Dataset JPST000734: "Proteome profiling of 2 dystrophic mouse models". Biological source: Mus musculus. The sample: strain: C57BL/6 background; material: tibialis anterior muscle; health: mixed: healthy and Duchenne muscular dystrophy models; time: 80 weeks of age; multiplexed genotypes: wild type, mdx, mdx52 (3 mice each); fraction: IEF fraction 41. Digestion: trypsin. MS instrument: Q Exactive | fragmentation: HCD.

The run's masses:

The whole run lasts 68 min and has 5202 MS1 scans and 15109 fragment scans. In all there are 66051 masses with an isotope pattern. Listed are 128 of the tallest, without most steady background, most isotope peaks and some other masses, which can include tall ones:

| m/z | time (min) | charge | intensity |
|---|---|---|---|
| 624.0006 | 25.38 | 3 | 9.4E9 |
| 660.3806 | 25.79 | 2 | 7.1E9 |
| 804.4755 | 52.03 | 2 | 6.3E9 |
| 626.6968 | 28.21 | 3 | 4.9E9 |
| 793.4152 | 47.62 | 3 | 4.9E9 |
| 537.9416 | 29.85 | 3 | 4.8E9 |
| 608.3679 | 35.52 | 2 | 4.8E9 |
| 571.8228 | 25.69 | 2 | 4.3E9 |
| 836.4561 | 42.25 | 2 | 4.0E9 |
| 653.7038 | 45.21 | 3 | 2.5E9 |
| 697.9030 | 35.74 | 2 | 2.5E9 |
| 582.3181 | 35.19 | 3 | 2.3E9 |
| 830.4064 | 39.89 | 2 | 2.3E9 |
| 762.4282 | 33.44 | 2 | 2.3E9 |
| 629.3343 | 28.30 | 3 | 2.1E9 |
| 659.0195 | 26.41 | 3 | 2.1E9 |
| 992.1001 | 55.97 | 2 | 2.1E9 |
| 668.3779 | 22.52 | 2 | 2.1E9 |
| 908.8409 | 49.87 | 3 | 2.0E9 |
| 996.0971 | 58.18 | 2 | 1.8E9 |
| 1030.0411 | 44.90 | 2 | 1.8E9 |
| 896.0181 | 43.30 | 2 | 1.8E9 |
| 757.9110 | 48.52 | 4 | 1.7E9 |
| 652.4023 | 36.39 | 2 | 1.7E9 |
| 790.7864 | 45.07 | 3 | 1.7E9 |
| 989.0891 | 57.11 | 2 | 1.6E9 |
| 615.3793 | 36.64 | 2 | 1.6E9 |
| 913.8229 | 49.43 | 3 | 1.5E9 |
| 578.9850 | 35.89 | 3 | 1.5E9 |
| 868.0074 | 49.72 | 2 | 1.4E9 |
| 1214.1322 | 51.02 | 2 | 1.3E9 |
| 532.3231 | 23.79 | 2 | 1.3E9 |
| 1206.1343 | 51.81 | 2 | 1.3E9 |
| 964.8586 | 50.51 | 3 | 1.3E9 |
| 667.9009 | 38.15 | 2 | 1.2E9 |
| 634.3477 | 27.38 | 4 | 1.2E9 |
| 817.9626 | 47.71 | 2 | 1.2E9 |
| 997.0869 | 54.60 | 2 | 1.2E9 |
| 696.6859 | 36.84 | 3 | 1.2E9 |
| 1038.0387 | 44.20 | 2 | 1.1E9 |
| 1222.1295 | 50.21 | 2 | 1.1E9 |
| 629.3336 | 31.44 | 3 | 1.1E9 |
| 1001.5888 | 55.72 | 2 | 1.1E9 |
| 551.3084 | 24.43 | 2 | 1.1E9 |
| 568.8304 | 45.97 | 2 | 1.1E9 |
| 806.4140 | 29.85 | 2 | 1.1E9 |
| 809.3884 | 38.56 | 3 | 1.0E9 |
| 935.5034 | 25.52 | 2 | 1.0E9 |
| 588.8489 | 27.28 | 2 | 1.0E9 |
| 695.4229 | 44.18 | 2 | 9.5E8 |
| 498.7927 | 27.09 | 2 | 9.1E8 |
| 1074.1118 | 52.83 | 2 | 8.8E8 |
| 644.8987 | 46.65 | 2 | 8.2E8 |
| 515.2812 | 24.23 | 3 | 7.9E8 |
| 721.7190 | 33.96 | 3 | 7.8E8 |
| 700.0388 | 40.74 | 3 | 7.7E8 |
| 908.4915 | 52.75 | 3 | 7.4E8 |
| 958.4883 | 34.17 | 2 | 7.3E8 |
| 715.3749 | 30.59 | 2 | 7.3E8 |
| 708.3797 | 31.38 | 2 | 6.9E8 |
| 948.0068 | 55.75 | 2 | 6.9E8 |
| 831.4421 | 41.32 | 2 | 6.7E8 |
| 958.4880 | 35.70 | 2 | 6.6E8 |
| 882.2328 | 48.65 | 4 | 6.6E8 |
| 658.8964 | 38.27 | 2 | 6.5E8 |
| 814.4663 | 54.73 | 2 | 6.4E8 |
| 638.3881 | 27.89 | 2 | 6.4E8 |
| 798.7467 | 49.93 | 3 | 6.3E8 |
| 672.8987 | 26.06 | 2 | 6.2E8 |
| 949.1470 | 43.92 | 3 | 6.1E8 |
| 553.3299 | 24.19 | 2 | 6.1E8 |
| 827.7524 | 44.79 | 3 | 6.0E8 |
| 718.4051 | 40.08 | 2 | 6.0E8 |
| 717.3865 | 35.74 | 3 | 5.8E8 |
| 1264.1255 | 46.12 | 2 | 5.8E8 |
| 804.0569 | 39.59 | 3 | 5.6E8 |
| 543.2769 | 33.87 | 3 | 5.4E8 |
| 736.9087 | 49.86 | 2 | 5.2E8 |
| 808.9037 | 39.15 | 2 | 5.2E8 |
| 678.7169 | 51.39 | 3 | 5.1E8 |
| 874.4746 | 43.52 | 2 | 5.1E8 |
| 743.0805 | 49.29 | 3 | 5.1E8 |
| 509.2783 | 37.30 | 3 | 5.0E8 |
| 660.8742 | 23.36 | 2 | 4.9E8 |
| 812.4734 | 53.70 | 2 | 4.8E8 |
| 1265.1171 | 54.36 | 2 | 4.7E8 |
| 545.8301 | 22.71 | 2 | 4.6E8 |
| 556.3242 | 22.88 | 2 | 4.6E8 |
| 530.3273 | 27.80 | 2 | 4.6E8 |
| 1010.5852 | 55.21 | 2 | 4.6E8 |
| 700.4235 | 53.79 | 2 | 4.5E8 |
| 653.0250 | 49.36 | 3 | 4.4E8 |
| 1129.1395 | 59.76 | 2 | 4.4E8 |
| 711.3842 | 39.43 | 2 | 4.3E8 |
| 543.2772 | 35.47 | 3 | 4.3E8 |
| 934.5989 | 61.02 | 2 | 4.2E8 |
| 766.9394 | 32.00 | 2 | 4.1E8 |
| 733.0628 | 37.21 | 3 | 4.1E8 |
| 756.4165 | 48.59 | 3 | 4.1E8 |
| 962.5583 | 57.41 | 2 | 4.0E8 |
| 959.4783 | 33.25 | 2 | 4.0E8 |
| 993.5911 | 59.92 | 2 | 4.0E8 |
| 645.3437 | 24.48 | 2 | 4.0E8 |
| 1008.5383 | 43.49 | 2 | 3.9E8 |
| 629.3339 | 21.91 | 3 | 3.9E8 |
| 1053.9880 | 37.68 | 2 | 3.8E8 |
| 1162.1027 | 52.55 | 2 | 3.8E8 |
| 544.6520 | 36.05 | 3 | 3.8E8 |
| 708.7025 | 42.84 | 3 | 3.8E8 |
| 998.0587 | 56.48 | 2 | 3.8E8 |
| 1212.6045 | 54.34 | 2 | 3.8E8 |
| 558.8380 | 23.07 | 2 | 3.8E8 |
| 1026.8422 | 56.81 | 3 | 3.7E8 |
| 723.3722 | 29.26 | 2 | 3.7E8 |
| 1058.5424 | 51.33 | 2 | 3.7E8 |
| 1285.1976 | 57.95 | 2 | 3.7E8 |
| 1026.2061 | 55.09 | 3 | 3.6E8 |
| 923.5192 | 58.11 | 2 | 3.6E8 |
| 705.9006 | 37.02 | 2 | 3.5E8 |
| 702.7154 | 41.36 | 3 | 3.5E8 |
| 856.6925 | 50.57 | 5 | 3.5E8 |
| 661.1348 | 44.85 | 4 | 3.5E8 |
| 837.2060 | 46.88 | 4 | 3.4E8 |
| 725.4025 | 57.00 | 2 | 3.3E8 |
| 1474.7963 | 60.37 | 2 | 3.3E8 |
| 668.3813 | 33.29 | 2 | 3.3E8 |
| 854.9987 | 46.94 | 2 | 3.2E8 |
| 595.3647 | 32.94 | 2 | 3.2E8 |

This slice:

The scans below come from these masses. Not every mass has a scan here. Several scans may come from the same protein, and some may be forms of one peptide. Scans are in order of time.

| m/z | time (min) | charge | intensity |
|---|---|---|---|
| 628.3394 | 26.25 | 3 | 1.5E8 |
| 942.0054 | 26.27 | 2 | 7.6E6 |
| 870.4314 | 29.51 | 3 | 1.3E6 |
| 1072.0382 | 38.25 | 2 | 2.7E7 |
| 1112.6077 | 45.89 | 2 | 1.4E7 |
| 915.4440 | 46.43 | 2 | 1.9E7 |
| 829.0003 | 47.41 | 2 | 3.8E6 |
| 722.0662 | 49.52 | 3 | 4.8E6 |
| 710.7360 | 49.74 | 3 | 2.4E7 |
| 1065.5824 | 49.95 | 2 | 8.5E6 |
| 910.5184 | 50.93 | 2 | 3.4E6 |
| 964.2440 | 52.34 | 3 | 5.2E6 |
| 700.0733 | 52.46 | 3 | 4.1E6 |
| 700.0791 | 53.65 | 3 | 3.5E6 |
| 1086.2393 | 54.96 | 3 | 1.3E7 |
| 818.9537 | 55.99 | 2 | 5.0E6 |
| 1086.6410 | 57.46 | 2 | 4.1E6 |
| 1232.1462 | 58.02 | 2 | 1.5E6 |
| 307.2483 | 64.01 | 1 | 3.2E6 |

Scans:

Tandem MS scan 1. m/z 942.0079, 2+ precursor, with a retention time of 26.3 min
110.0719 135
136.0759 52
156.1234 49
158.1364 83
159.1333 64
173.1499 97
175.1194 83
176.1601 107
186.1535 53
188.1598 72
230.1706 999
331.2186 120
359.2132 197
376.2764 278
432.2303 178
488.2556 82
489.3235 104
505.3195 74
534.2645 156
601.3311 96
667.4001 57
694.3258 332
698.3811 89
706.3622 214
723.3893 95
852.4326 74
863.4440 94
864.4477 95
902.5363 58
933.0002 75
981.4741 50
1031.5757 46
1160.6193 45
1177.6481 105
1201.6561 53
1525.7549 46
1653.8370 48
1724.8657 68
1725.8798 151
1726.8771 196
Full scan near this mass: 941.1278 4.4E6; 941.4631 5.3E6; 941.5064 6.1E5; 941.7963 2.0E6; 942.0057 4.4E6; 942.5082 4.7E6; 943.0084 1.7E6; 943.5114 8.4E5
Annotation:
mz,ion
376.2764,y1 +K(+229.16)
505.3195,y2 +E
723.3893,y3 +W(+31.99)
852.4326,y4 +E
981.4741,y5 +E
698.3811,y7++ +GK(+229.16)
359.2132,b1 +(+229.16)-E
488.2556,b2 +E
902.5363,b4 +GK(+229.16)
1031.5757,b5 +E
1160.6193,b6 +E
706.3622,y3-NH3
331.2186,a1
933.0002,p-H2O++
230.1706,tag ion
Sequence: (+229.16)-EEGK(+229.16)EEW(+31.99)EK(+229.16)
Confidence: 90%

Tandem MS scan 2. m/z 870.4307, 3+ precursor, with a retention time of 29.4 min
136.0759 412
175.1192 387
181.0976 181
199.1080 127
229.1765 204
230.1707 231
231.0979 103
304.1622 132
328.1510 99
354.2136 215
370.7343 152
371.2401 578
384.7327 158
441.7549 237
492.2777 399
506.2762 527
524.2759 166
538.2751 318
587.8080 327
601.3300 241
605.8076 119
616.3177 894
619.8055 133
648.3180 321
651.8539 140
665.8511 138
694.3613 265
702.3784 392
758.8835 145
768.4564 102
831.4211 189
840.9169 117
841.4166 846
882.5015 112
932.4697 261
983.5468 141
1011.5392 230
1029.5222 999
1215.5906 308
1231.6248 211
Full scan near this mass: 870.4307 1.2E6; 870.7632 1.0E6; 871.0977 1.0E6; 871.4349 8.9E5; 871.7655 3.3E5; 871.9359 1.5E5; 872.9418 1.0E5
Annotation:
mz,ion
175.1192,y1 +R
371.2401,y3 +PV
601.3300,y5 +TE
702.3784,y6 +T
831.4211,y7 +E
932.4697,y8 +T
1029.5222,y9 +P
1215.5906,y11 +GE
538.2751,b7++
619.8055,b8++ +Y
648.3180,b9++ +G
354.2136,y3-NH3
768.4564,b5-CH4SO
882.5015,b6-CH4SO
1011.5392,b7-CH4SO
1231.6248,b9-CH4SO
181.0976,internal-PT-H2O
199.1080,internal-PT
231.0979,internal-TE
328.1510,internal-EPT
136.0759,Y immonium
230.1707,tag ion
Sequence: (+229.16)-RVM(+15.99)AENEYGVGEPTETTEPVR
Confidence: 99%

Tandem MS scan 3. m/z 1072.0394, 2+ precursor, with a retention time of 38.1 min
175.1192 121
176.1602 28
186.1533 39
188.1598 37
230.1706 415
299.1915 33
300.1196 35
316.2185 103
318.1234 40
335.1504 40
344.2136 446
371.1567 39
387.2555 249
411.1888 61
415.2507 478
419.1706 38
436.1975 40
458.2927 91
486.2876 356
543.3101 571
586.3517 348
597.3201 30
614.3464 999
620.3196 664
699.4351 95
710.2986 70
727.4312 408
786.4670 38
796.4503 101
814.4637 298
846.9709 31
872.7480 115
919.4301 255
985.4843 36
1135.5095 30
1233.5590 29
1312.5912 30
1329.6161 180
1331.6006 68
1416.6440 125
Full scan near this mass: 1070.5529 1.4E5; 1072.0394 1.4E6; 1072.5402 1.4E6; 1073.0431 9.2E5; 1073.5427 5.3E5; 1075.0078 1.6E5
Annotation:
mz,ion
175.1192,y1 +R
335.1504,y2 +C(+57.02)
436.1975,y3 +T
620.3196,y5 +AI
919.4301,y8 +PSD
1135.5095,y10 +SE
1329.6161,y12 +PP
1416.6440,y13 +S
344.2136,b1 +(+229.16)-N
415.2507,b2 +A
486.2876,b3 +A
543.3101,b4 +G
614.3464,b5 +A
727.4312,b6 +I
814.4637,b7 +S
318.1234,y2-NH3
419.1706,y3-NH3
1312.5912,y12-NH3
597.3201,b5-NH3
796.4503,b7-H2O
316.2185,a1
387.2555,a2
458.2927,a3
586.3517,a5
699.4351,a6
786.4670,a7
300.1196,internal-PSD
371.1567,internal-PSDA
411.1888,internal-PPSE
230.1706,tag ion
Sequence: (+229.16)-NAAGAISPPSEPSDAITC(+57.02)R
Confidence: 99%

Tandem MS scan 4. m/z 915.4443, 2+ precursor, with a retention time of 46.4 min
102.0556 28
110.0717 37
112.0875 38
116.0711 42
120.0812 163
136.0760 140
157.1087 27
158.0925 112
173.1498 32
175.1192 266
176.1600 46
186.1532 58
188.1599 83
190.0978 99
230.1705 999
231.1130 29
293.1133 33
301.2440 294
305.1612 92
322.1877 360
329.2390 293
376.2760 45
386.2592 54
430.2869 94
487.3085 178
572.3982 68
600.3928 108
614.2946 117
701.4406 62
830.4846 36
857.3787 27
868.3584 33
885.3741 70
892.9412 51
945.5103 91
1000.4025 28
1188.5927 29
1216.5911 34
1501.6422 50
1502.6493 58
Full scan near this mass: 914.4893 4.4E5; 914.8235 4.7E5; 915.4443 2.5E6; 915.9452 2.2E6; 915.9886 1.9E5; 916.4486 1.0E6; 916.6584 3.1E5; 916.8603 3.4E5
Annotation:
mz,ion
175.1192,y1 +R
322.1877,y2 +F
1000.4025,y7
1501.6422,y12
329.2390,b1 +(+229.16)-V
430.2869,b2 +T
487.3085,b3 +G
600.3928,b4 +L
701.4406,b5 +T
830.4846,b6 +E
157.1087,y1-H2O
158.0925,y1-NH3
305.1612,y2-NH3
301.2440,a1
572.3982,a4
102.0556,E immonium
112.0875,R-NH3 immonium
120.0812,F immonium
136.0760,Y immonium
230.1705,tag ion
1502.6493,y12 isotope
Sequence: (+229.16)-VTGLTEGC(+57.02)EYFFR plus a sodium ion in place of a proton (+21.982 Da), site not determined
Confidence: 90%

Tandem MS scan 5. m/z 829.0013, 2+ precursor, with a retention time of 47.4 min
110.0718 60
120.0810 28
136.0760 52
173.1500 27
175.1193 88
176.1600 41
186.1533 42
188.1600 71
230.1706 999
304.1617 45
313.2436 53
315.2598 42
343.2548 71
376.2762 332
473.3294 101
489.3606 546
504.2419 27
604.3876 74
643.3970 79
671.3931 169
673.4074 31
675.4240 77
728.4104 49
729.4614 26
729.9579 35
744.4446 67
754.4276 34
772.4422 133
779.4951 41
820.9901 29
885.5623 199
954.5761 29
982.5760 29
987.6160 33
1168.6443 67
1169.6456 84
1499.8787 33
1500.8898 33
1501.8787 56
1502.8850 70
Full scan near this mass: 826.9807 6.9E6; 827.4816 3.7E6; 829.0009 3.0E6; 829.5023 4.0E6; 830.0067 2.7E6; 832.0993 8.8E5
Annotation:
mz,ion
376.2762,y1 +K(+229.16)
489.3606,y2 +L
604.3876,y3 +D
675.4240,y4 +A
885.5623,y6 +PI
671.3931,b3 +(+229.16)-VNK(+100.02)
772.4422,b4 +T
982.5760,b6 +PI
1168.6443,b8 +AD
754.4276,b4-H2O
643.3970,a3
744.4446,a4
230.1706,tag ion
1169.6456,b8 isotope
Sequence: (+229.16)-VNK(+100.02)TPIADLK(+229.16)
Confidence: 90%

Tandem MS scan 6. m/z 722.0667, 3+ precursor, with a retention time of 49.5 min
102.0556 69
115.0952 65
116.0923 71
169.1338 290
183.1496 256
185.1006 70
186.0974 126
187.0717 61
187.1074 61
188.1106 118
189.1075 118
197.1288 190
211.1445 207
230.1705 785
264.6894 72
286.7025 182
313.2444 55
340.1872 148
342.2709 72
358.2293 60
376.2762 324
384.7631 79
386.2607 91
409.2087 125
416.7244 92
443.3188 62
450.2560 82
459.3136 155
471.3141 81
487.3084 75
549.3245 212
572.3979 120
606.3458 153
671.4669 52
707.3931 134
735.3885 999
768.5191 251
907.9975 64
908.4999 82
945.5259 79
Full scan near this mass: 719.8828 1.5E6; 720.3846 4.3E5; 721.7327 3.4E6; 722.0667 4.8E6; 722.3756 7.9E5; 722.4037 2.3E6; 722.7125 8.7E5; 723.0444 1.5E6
Annotation:
mz,ion
450.2560,b2 +(+229.16)-YG
549.3245,b3 +V
606.3458,b4 +G
735.3885,b5 +E
945.5259,b7 +PL
707.3931,a5
340.1872,internal-EPL
102.0556,E immonium
230.1705,tag ion
Sequence: (+229.16)-YGVGEPLESESLIAK(+229.16)N
Confidence: 65%
Other possibilities: something unlisted (35%)

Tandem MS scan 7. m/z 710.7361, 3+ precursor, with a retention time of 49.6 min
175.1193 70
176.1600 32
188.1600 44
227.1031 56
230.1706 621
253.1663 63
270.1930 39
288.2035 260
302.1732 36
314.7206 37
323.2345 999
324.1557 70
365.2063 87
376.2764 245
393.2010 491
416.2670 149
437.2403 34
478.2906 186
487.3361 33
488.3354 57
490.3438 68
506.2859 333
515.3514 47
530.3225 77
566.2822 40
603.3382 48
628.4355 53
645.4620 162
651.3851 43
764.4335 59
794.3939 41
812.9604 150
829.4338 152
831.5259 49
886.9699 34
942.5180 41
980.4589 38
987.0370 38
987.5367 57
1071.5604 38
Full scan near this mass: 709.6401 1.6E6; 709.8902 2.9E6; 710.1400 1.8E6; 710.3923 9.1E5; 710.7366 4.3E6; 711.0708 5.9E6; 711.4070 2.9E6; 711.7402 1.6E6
Annotation:
mz,ion
376.2764,y1 +K(+229.16)
645.4620,y3 +LR
323.2345,y3++
831.5259,y5 +AD
416.2670,y5++
530.3225,y7++ +LD
651.3851,y9++ +IE
764.4335,y11++ +PE
812.9604,y12++ +P
393.2010,b1 +(+229.16)-M(+31.99)
506.2859,b2 +L
603.3382,b3 +P
829.4338,b5 +PE
942.5180,b6 +I
1071.5604,b7 +E
515.3514,y2-NH3
628.4355,y3-NH3
314.7206,y3-NH3++
365.2063,a1
478.2906,a2
227.1031,internal-PE
270.1930,internal-LR
324.1557,internal-PPE
437.2403,internal-LPPE
566.2822,internal-PPEIE
230.1706,tag ion
Sequence: (+229.16)-M(+31.99)LPPEIELDADLRK(+229.16)
Confidence: 90%

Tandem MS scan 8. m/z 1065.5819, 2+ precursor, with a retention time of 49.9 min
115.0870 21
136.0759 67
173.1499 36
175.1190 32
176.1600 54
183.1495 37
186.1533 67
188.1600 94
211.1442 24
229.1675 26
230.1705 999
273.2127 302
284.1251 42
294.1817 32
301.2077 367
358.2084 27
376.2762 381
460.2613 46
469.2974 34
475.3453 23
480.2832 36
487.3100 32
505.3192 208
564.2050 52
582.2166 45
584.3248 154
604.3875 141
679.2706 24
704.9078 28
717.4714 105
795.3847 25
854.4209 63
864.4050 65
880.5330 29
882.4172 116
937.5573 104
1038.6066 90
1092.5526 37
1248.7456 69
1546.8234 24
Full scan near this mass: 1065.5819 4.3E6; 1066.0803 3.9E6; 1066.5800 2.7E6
Annotation:
mz,ion
376.2762,y1 +K(+229.16)
505.3192,y2 +E
604.3875,y3 +V
717.4714,y4 +L
880.5330,y5 +Y
937.5573,y6 +G
1038.6066,y7 +T
1248.7456,y9 +PI
1546.8234,y13
301.2077,b1 +(+229.16)-A
469.2974,b3 +PA
584.3248,b4 +D
795.3847,b7 +D(-18.01)GG
882.4172,b8 +S
1092.5526,b10 +PI
487.3100,y2-H2O
864.4050,b8-H2O
273.2127,a1
854.4209,a8
183.1495,internal-PI-CO
211.1442,internal-PI
284.1251,internal-PAD
136.0759,Y immonium
230.1705,tag ion
Sequence: (+229.16)-APADD(-18.01)GGSPITGYLVEK(+229.16)
Confidence: 85%
Other possibilities: something unlisted (15%)

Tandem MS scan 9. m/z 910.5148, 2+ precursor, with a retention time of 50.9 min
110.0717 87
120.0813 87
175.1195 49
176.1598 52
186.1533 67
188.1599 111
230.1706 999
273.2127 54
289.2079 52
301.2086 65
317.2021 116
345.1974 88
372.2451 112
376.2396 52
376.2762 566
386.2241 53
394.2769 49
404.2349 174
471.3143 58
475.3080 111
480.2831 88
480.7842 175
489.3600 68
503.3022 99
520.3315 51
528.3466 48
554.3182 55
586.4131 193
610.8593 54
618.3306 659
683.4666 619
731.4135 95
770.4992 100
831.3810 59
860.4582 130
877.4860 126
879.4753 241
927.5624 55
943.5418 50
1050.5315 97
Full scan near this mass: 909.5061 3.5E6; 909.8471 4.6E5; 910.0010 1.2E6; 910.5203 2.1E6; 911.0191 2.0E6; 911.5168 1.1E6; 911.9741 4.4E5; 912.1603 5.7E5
Annotation:
mz,ion
376.2762,y1 +K(+229.16)
489.3600,y2 +L
586.4131,y3 +P
683.4666,y4 +P
770.4992,y5 +S
317.2021,b1 +(+229.16)-S
404.2349,b2 +S
503.3022,b3 +V
618.3306,b4 +D
731.4135,b5 +L
860.4582,b6 +E
1050.5315,b7 +W(+3.99)
943.5418,y6-NH3
386.2241,b2-H2O
289.2079,a1
376.2396,a2
475.3080,a3
230.1706,tag ion
Sequence: (+229.16)-SSVDLEW(+3.99)SPPLK(+229.16)
Confidence: 90%

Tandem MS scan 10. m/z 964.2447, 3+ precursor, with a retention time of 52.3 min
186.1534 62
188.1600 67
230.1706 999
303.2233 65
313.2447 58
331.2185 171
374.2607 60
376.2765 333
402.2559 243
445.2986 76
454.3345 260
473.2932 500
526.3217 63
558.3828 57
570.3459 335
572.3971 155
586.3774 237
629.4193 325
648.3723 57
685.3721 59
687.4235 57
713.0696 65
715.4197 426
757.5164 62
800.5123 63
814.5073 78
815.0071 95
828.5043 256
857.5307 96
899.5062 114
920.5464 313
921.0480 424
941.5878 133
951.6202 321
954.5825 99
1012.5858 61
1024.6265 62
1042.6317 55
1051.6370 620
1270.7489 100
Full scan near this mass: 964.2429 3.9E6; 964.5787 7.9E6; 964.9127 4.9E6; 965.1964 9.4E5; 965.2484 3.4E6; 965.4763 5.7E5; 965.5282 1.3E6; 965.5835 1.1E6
Annotation:
mz,ion
376.2765,y1 +K(+229.16)
572.3971,y3 +PV
629.4193,y4 +G
857.5307,y5 +K(+100.02)
954.5825,y6 +P
1051.6370,y7 +P
526.3217,y7++
331.2185,b1 +(+229.16)-T
402.2559,b2 +A
473.2932,b3 +A
586.3774,b4 +I
715.4197,b5 +E
828.5043,b6 +I
941.5878,b7 +I
1042.6317,b8 +T
1270.7489,b10 +LD
814.5073,b11++ +K(+229.16)
920.5464,b13++ +PD
1024.6265,b8-H2O
303.2233,a1
374.2607,a2
445.2986,a3
558.3828,a4
687.4235,a5
800.5123,a6
570.3459,internal-DK(+229.16)P
685.3721,internal-DK(+229.16)PD
230.1706,tag ion
815.0071,b11++ isotope
921.0480,b13++ isotope
Sequence: (+229.16)-TAAIEIITLDK(+229.16)PDPPK(+100.02)GPVK(+229.16)
Confidence: 85%
Other possibilities: something unlisted (15%)

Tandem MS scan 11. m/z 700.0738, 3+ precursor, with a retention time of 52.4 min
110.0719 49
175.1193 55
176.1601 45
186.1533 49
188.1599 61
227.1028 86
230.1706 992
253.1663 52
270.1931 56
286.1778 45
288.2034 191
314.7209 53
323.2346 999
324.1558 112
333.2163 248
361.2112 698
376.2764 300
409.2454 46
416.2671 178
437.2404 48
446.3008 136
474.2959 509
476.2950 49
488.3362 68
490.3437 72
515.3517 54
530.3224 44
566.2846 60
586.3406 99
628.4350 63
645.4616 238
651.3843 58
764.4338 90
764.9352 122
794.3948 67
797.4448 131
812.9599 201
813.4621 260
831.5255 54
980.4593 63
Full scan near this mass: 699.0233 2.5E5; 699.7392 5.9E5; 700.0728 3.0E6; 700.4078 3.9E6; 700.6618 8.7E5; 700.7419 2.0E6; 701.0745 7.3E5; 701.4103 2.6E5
Against scan 7, this peptide measures about 31.99 Da lighter. The peaks in common include scan 7's y3, y3++, y5, y5++, y7++, y9++, y11++ and y12++. Shifted by that mass: scan 7's b1 to 361.2112, b2 to 474.2959, b5 to 797.4448.
Annotation:
mz,ion
376.2764,y1 +K(+229.16)
645.4616,y3 +LR
323.2346,y3++
831.5255,y5 +AD
416.2671,y5++
530.3224,y7++ +LD
651.3843,y9++ +IE
764.4338,y11++ +PE
812.9599,y12++ +P
361.2112,b1 +(+229.16)-M
474.2959,b2 +L
797.4448,b5 +PPE
515.3517,y2-NH3
628.4350,y3-NH3
314.7209,y3-NH3++
333.2163,a1
446.3008,a2
227.1028,internal-PE
270.1931,internal-LR
324.1558,internal-PPE
437.2404,internal-LPPE
566.2846,internal-PPEIE
230.1706,tag ion
764.9352,y11++ isotope
813.4621,y12++ isotope
Sequence: (+229.16)-MLPPEIELDADLRK(+229.16)
Confidence: 99%

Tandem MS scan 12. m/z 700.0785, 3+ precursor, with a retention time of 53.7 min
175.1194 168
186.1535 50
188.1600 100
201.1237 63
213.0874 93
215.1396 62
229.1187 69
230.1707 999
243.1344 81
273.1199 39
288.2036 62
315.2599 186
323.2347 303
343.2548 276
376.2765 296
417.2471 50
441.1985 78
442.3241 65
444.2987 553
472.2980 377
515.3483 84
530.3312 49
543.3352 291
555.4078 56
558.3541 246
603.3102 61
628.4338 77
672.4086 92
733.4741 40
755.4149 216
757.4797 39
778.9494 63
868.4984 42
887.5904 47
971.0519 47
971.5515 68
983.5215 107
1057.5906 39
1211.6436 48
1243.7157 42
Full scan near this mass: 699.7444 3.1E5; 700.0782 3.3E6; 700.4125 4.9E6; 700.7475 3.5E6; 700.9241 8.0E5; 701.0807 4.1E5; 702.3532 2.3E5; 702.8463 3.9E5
Annotation:
mz,ion
376.2765,y1 +K(+229.16)
323.2347,y3++ +LR
887.5904,y5 +LE
444.2987,y5++
558.3541,y7++ +LD
672.4086,y9++ +ID
343.2548,b1 +(+229.16)-L
472.2980,b2 +E
543.3352,b3 +A
755.4149,b5 +PD
868.4984,b6 +I
983.5215,b7 +D
1211.6436,b9 +LD
628.4338,y3-NH3
757.4797,y4-NH3
315.2599,a1
201.1237,internal-DI-CO
213.0874,internal-PD
215.1396,internal-LE-CO
229.1187,internal-DI
243.1344,internal-LE
441.1985,internal-PDID
230.1707,tag ion
Sequence: (+229.16)-LEAPDIDLDLELRK(+229.16)
Confidence: 99%

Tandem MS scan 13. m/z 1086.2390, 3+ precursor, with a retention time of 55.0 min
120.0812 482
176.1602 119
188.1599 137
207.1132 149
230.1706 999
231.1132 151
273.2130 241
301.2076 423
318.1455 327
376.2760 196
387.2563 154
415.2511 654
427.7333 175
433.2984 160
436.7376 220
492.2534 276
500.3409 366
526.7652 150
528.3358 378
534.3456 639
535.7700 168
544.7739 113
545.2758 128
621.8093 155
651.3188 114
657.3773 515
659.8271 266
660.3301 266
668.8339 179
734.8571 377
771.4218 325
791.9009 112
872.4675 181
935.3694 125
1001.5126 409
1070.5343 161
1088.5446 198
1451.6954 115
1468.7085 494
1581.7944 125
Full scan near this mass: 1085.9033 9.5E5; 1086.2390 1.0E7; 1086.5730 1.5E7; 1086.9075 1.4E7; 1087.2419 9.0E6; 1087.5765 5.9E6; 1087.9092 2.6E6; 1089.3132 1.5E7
Annotation:
mz,ion
376.2760,y1 +K(+229.16)
433.2984,y2 +G
534.3456,y3 +T
621.8093,y8++
1468.7085,y10 +PE
734.8571,y10++
1581.7944,y11 +I
301.2076,b1 +(+229.16)-A
415.2511,b2 +N
528.3358,b3 +I
657.3773,b4 +E
771.4218,b5 +N
872.4675,b6 +T
1001.5126,b7 +E
1088.5446,b8 +S
1070.5343,b8-H2O
273.2130,a1
387.2563,a2
500.3409,a3
120.0812,F immonium
230.1706,tag ion
Sequence: (+229.16)-ANIENTESFTLLIIPEC(+57.02)NRYDTGK(+229.16)
Confidence: 99%

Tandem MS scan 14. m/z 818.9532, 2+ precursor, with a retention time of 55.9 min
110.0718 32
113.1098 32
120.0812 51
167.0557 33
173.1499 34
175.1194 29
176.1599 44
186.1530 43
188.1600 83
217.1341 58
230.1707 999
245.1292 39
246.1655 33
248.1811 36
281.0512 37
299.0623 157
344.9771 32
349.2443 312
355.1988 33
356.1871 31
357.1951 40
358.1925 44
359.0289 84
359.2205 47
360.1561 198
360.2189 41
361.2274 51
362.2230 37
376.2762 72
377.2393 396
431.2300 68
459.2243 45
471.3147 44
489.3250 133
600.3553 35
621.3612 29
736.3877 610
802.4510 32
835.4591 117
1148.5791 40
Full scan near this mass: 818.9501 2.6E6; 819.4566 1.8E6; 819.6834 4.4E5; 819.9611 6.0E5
Annotation:
mz,ion
376.2762,y1 +K(+229.16)
489.3250,y2 +P(+15.99)
802.4510,y5 +PSE
377.2393,b1 +(+229.16)-F
621.3612,b3 +PF
736.3877,b4 +D
835.4591,b5 +V
1148.5791,b8 +PSE
471.3147,y2-H2O
600.3553,y3-H2O
349.2443,a1
217.1341,internal-PF-CO
245.1292,internal-PF
360.1561,internal-PFD
459.2243,internal-PFDV
120.0812,F immonium
230.1707,tag ion
Sequence: (+229.16)-FPFDVPSEP(+15.99)K(+229.16)
Confidence: 90%

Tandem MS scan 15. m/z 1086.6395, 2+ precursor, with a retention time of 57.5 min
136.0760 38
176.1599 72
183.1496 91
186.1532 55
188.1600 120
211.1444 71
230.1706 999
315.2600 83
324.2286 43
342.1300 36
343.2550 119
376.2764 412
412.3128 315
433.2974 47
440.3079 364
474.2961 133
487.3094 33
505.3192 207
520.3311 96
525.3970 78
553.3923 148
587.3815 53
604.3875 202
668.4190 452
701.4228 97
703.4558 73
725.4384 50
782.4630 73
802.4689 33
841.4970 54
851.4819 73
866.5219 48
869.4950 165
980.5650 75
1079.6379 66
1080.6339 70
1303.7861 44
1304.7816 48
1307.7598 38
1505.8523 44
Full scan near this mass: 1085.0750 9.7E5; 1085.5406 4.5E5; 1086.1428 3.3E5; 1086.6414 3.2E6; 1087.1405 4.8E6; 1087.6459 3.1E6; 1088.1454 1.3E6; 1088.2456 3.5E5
Annotation:
mz,ion
376.2764,y1 +K(+229.16)
505.3192,y2 +E
604.3875,y3 +V
703.4558,y4 +V
866.5219,y5 +Y
980.5650,y6 +N
1303.7861,y9 +PII
440.3079,b2 +(+229.16)-PI
553.3923,b3 +I
668.4190,b4 +D
725.4384,b5 +G
782.4630,b6 +G
869.4950,b7 +S
1079.6379,b9 +PI
487.3094,y2-H2O
851.4819,b7-H2O
412.3128,a2
525.3970,a3
841.4970,a7
183.1496,internal-PI-CO
211.1444,internal-PI
324.2286,internal-PII
136.0760,Y immonium
230.1706,tag ion
1080.6339,b9 isotope
1304.7816,y9 isotope
Sequence: (+229.16)-PIIDGGSPIINYVVEK(+229.16)
Confidence: 99%

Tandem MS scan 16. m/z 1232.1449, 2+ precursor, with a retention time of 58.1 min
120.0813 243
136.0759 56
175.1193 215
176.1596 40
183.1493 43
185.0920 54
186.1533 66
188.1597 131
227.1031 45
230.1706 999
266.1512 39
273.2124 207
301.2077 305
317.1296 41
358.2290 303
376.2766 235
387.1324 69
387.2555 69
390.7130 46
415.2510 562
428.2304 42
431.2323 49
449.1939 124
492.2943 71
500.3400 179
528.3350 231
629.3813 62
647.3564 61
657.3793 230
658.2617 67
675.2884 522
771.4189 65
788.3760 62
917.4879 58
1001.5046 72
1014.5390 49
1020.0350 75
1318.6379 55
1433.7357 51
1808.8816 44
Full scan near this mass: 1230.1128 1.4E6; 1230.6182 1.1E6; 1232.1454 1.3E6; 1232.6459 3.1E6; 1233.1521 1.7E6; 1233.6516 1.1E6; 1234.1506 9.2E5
Against scan 13, this peptide measures about 793.42 Da lighter. The peaks in common include scan 13's b1, b2, b3, b4, b5 and b7. Shifted by that mass: that scan's y10 to 675.2884 (y5 here), y11 to 788.3760 (y6 here).
Annotation:
mz,ion
175.1193,y1 +R
449.1939,y3 +C(+57.02)N
675.2884,y5 +PE
788.3760,y6 +I
1014.5390,y8 +LI
301.2077,b1 +(+229.16)-A
415.2510,b2 +N
528.3350,b3 +I
657.3793,b4 +E
771.4189,b5 +N
1001.5046,b7 +TE
658.2617,y5-NH3
1318.6379,b10-H2O
273.2124,a1
387.2555,a2
500.3400,a3
629.3813,a4
227.1031,internal-PE
387.1324,internal-PEC(+57.02)
120.0813,F immonium
230.1706,tag ion
Sequence: (+229.16)-ANIENTESFTLLIIPEC(+57.02)NR
Confidence: 99%

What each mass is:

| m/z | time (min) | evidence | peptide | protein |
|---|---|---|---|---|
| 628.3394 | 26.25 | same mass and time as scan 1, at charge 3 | (+229.16)-EEGK(+229.16)EEW(+31.99)EK(+229.16) | Ttn |
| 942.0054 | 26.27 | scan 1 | (+229.16)-EEGK(+229.16)EEW(+31.99)EK(+229.16) | Ttn |
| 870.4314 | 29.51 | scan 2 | (+229.16)-RVM(+15.99)AENEYGVGEPTETTEPVR | Ttn |
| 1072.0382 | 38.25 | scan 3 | (+229.16)-NAAGAISPPSEPSDAITC(+57.02)R | Ttn |
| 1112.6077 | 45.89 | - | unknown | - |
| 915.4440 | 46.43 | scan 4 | (+229.16)-VTGLTEGC(+57.02)EYFFR and a sodium ion in place of a proton (+21.982 Da), position not fixed by the fragments | Ttn |
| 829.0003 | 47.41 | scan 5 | (+229.16)-VNK(+100.02)TPIADLK(+229.16) | Ttn |
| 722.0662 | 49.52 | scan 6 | (+229.16)-YGVGEPLESESLIAK(+229.16)N (uncertain) | Ttn, if the peptide is right |
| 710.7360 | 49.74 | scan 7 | (+229.16)-M(+31.99)LPPEIELDADLRK(+229.16) | Ttn |
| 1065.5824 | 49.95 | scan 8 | (+229.16)-APADD(-18.01)GGSPITGYLVEK(+229.16) | Ttn |
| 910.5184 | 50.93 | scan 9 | (+229.16)-SSVDLEW(+3.99)SPPLK(+229.16) | Ttn |
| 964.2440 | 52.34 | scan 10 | (+229.16)-TAAIEIITLDK(+229.16)PDPPK(+100.02)GPVK(+229.16) | Ttn |
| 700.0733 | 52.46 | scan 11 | (+229.16)-MLPPEIELDADLRK(+229.16) | Ttn |
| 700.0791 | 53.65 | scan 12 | (+229.16)-LEAPDIDLDLELRK(+229.16) | Ttn |
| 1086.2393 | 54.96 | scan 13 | (+229.16)-ANIENTESFTLLIIPEC(+57.02)NRYDTGK(+229.16) | Ttn |
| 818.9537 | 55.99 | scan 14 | (+229.16)-FPFDVPSEP(+15.99)K(+229.16) | Ttn |
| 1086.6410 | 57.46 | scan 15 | (+229.16)-PIIDGGSPIINYVVEK(+229.16) | Ttn |
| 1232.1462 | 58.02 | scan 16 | (+229.16)-ANIENTESFTLLIIPEC(+57.02)NR | Ttn |
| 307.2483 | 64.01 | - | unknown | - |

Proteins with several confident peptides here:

- Scans 1, 2, 3, 4, 5, 7, 8, 9, 10, 11, 12, 13, 14, 15 and 16: 14 peptides of Titin (Ttn, A2ASS6). These scans cover residues 18224-18235, 18250-18258, 19541-19550, 20876-20885, 21299-21315, 21599-21614, 22610-22633, 22717-22749, 23224-23242, 23644-23657, 24726-24739 and 25101-25120 of its 35213 residues. Scan 6 may belong here too.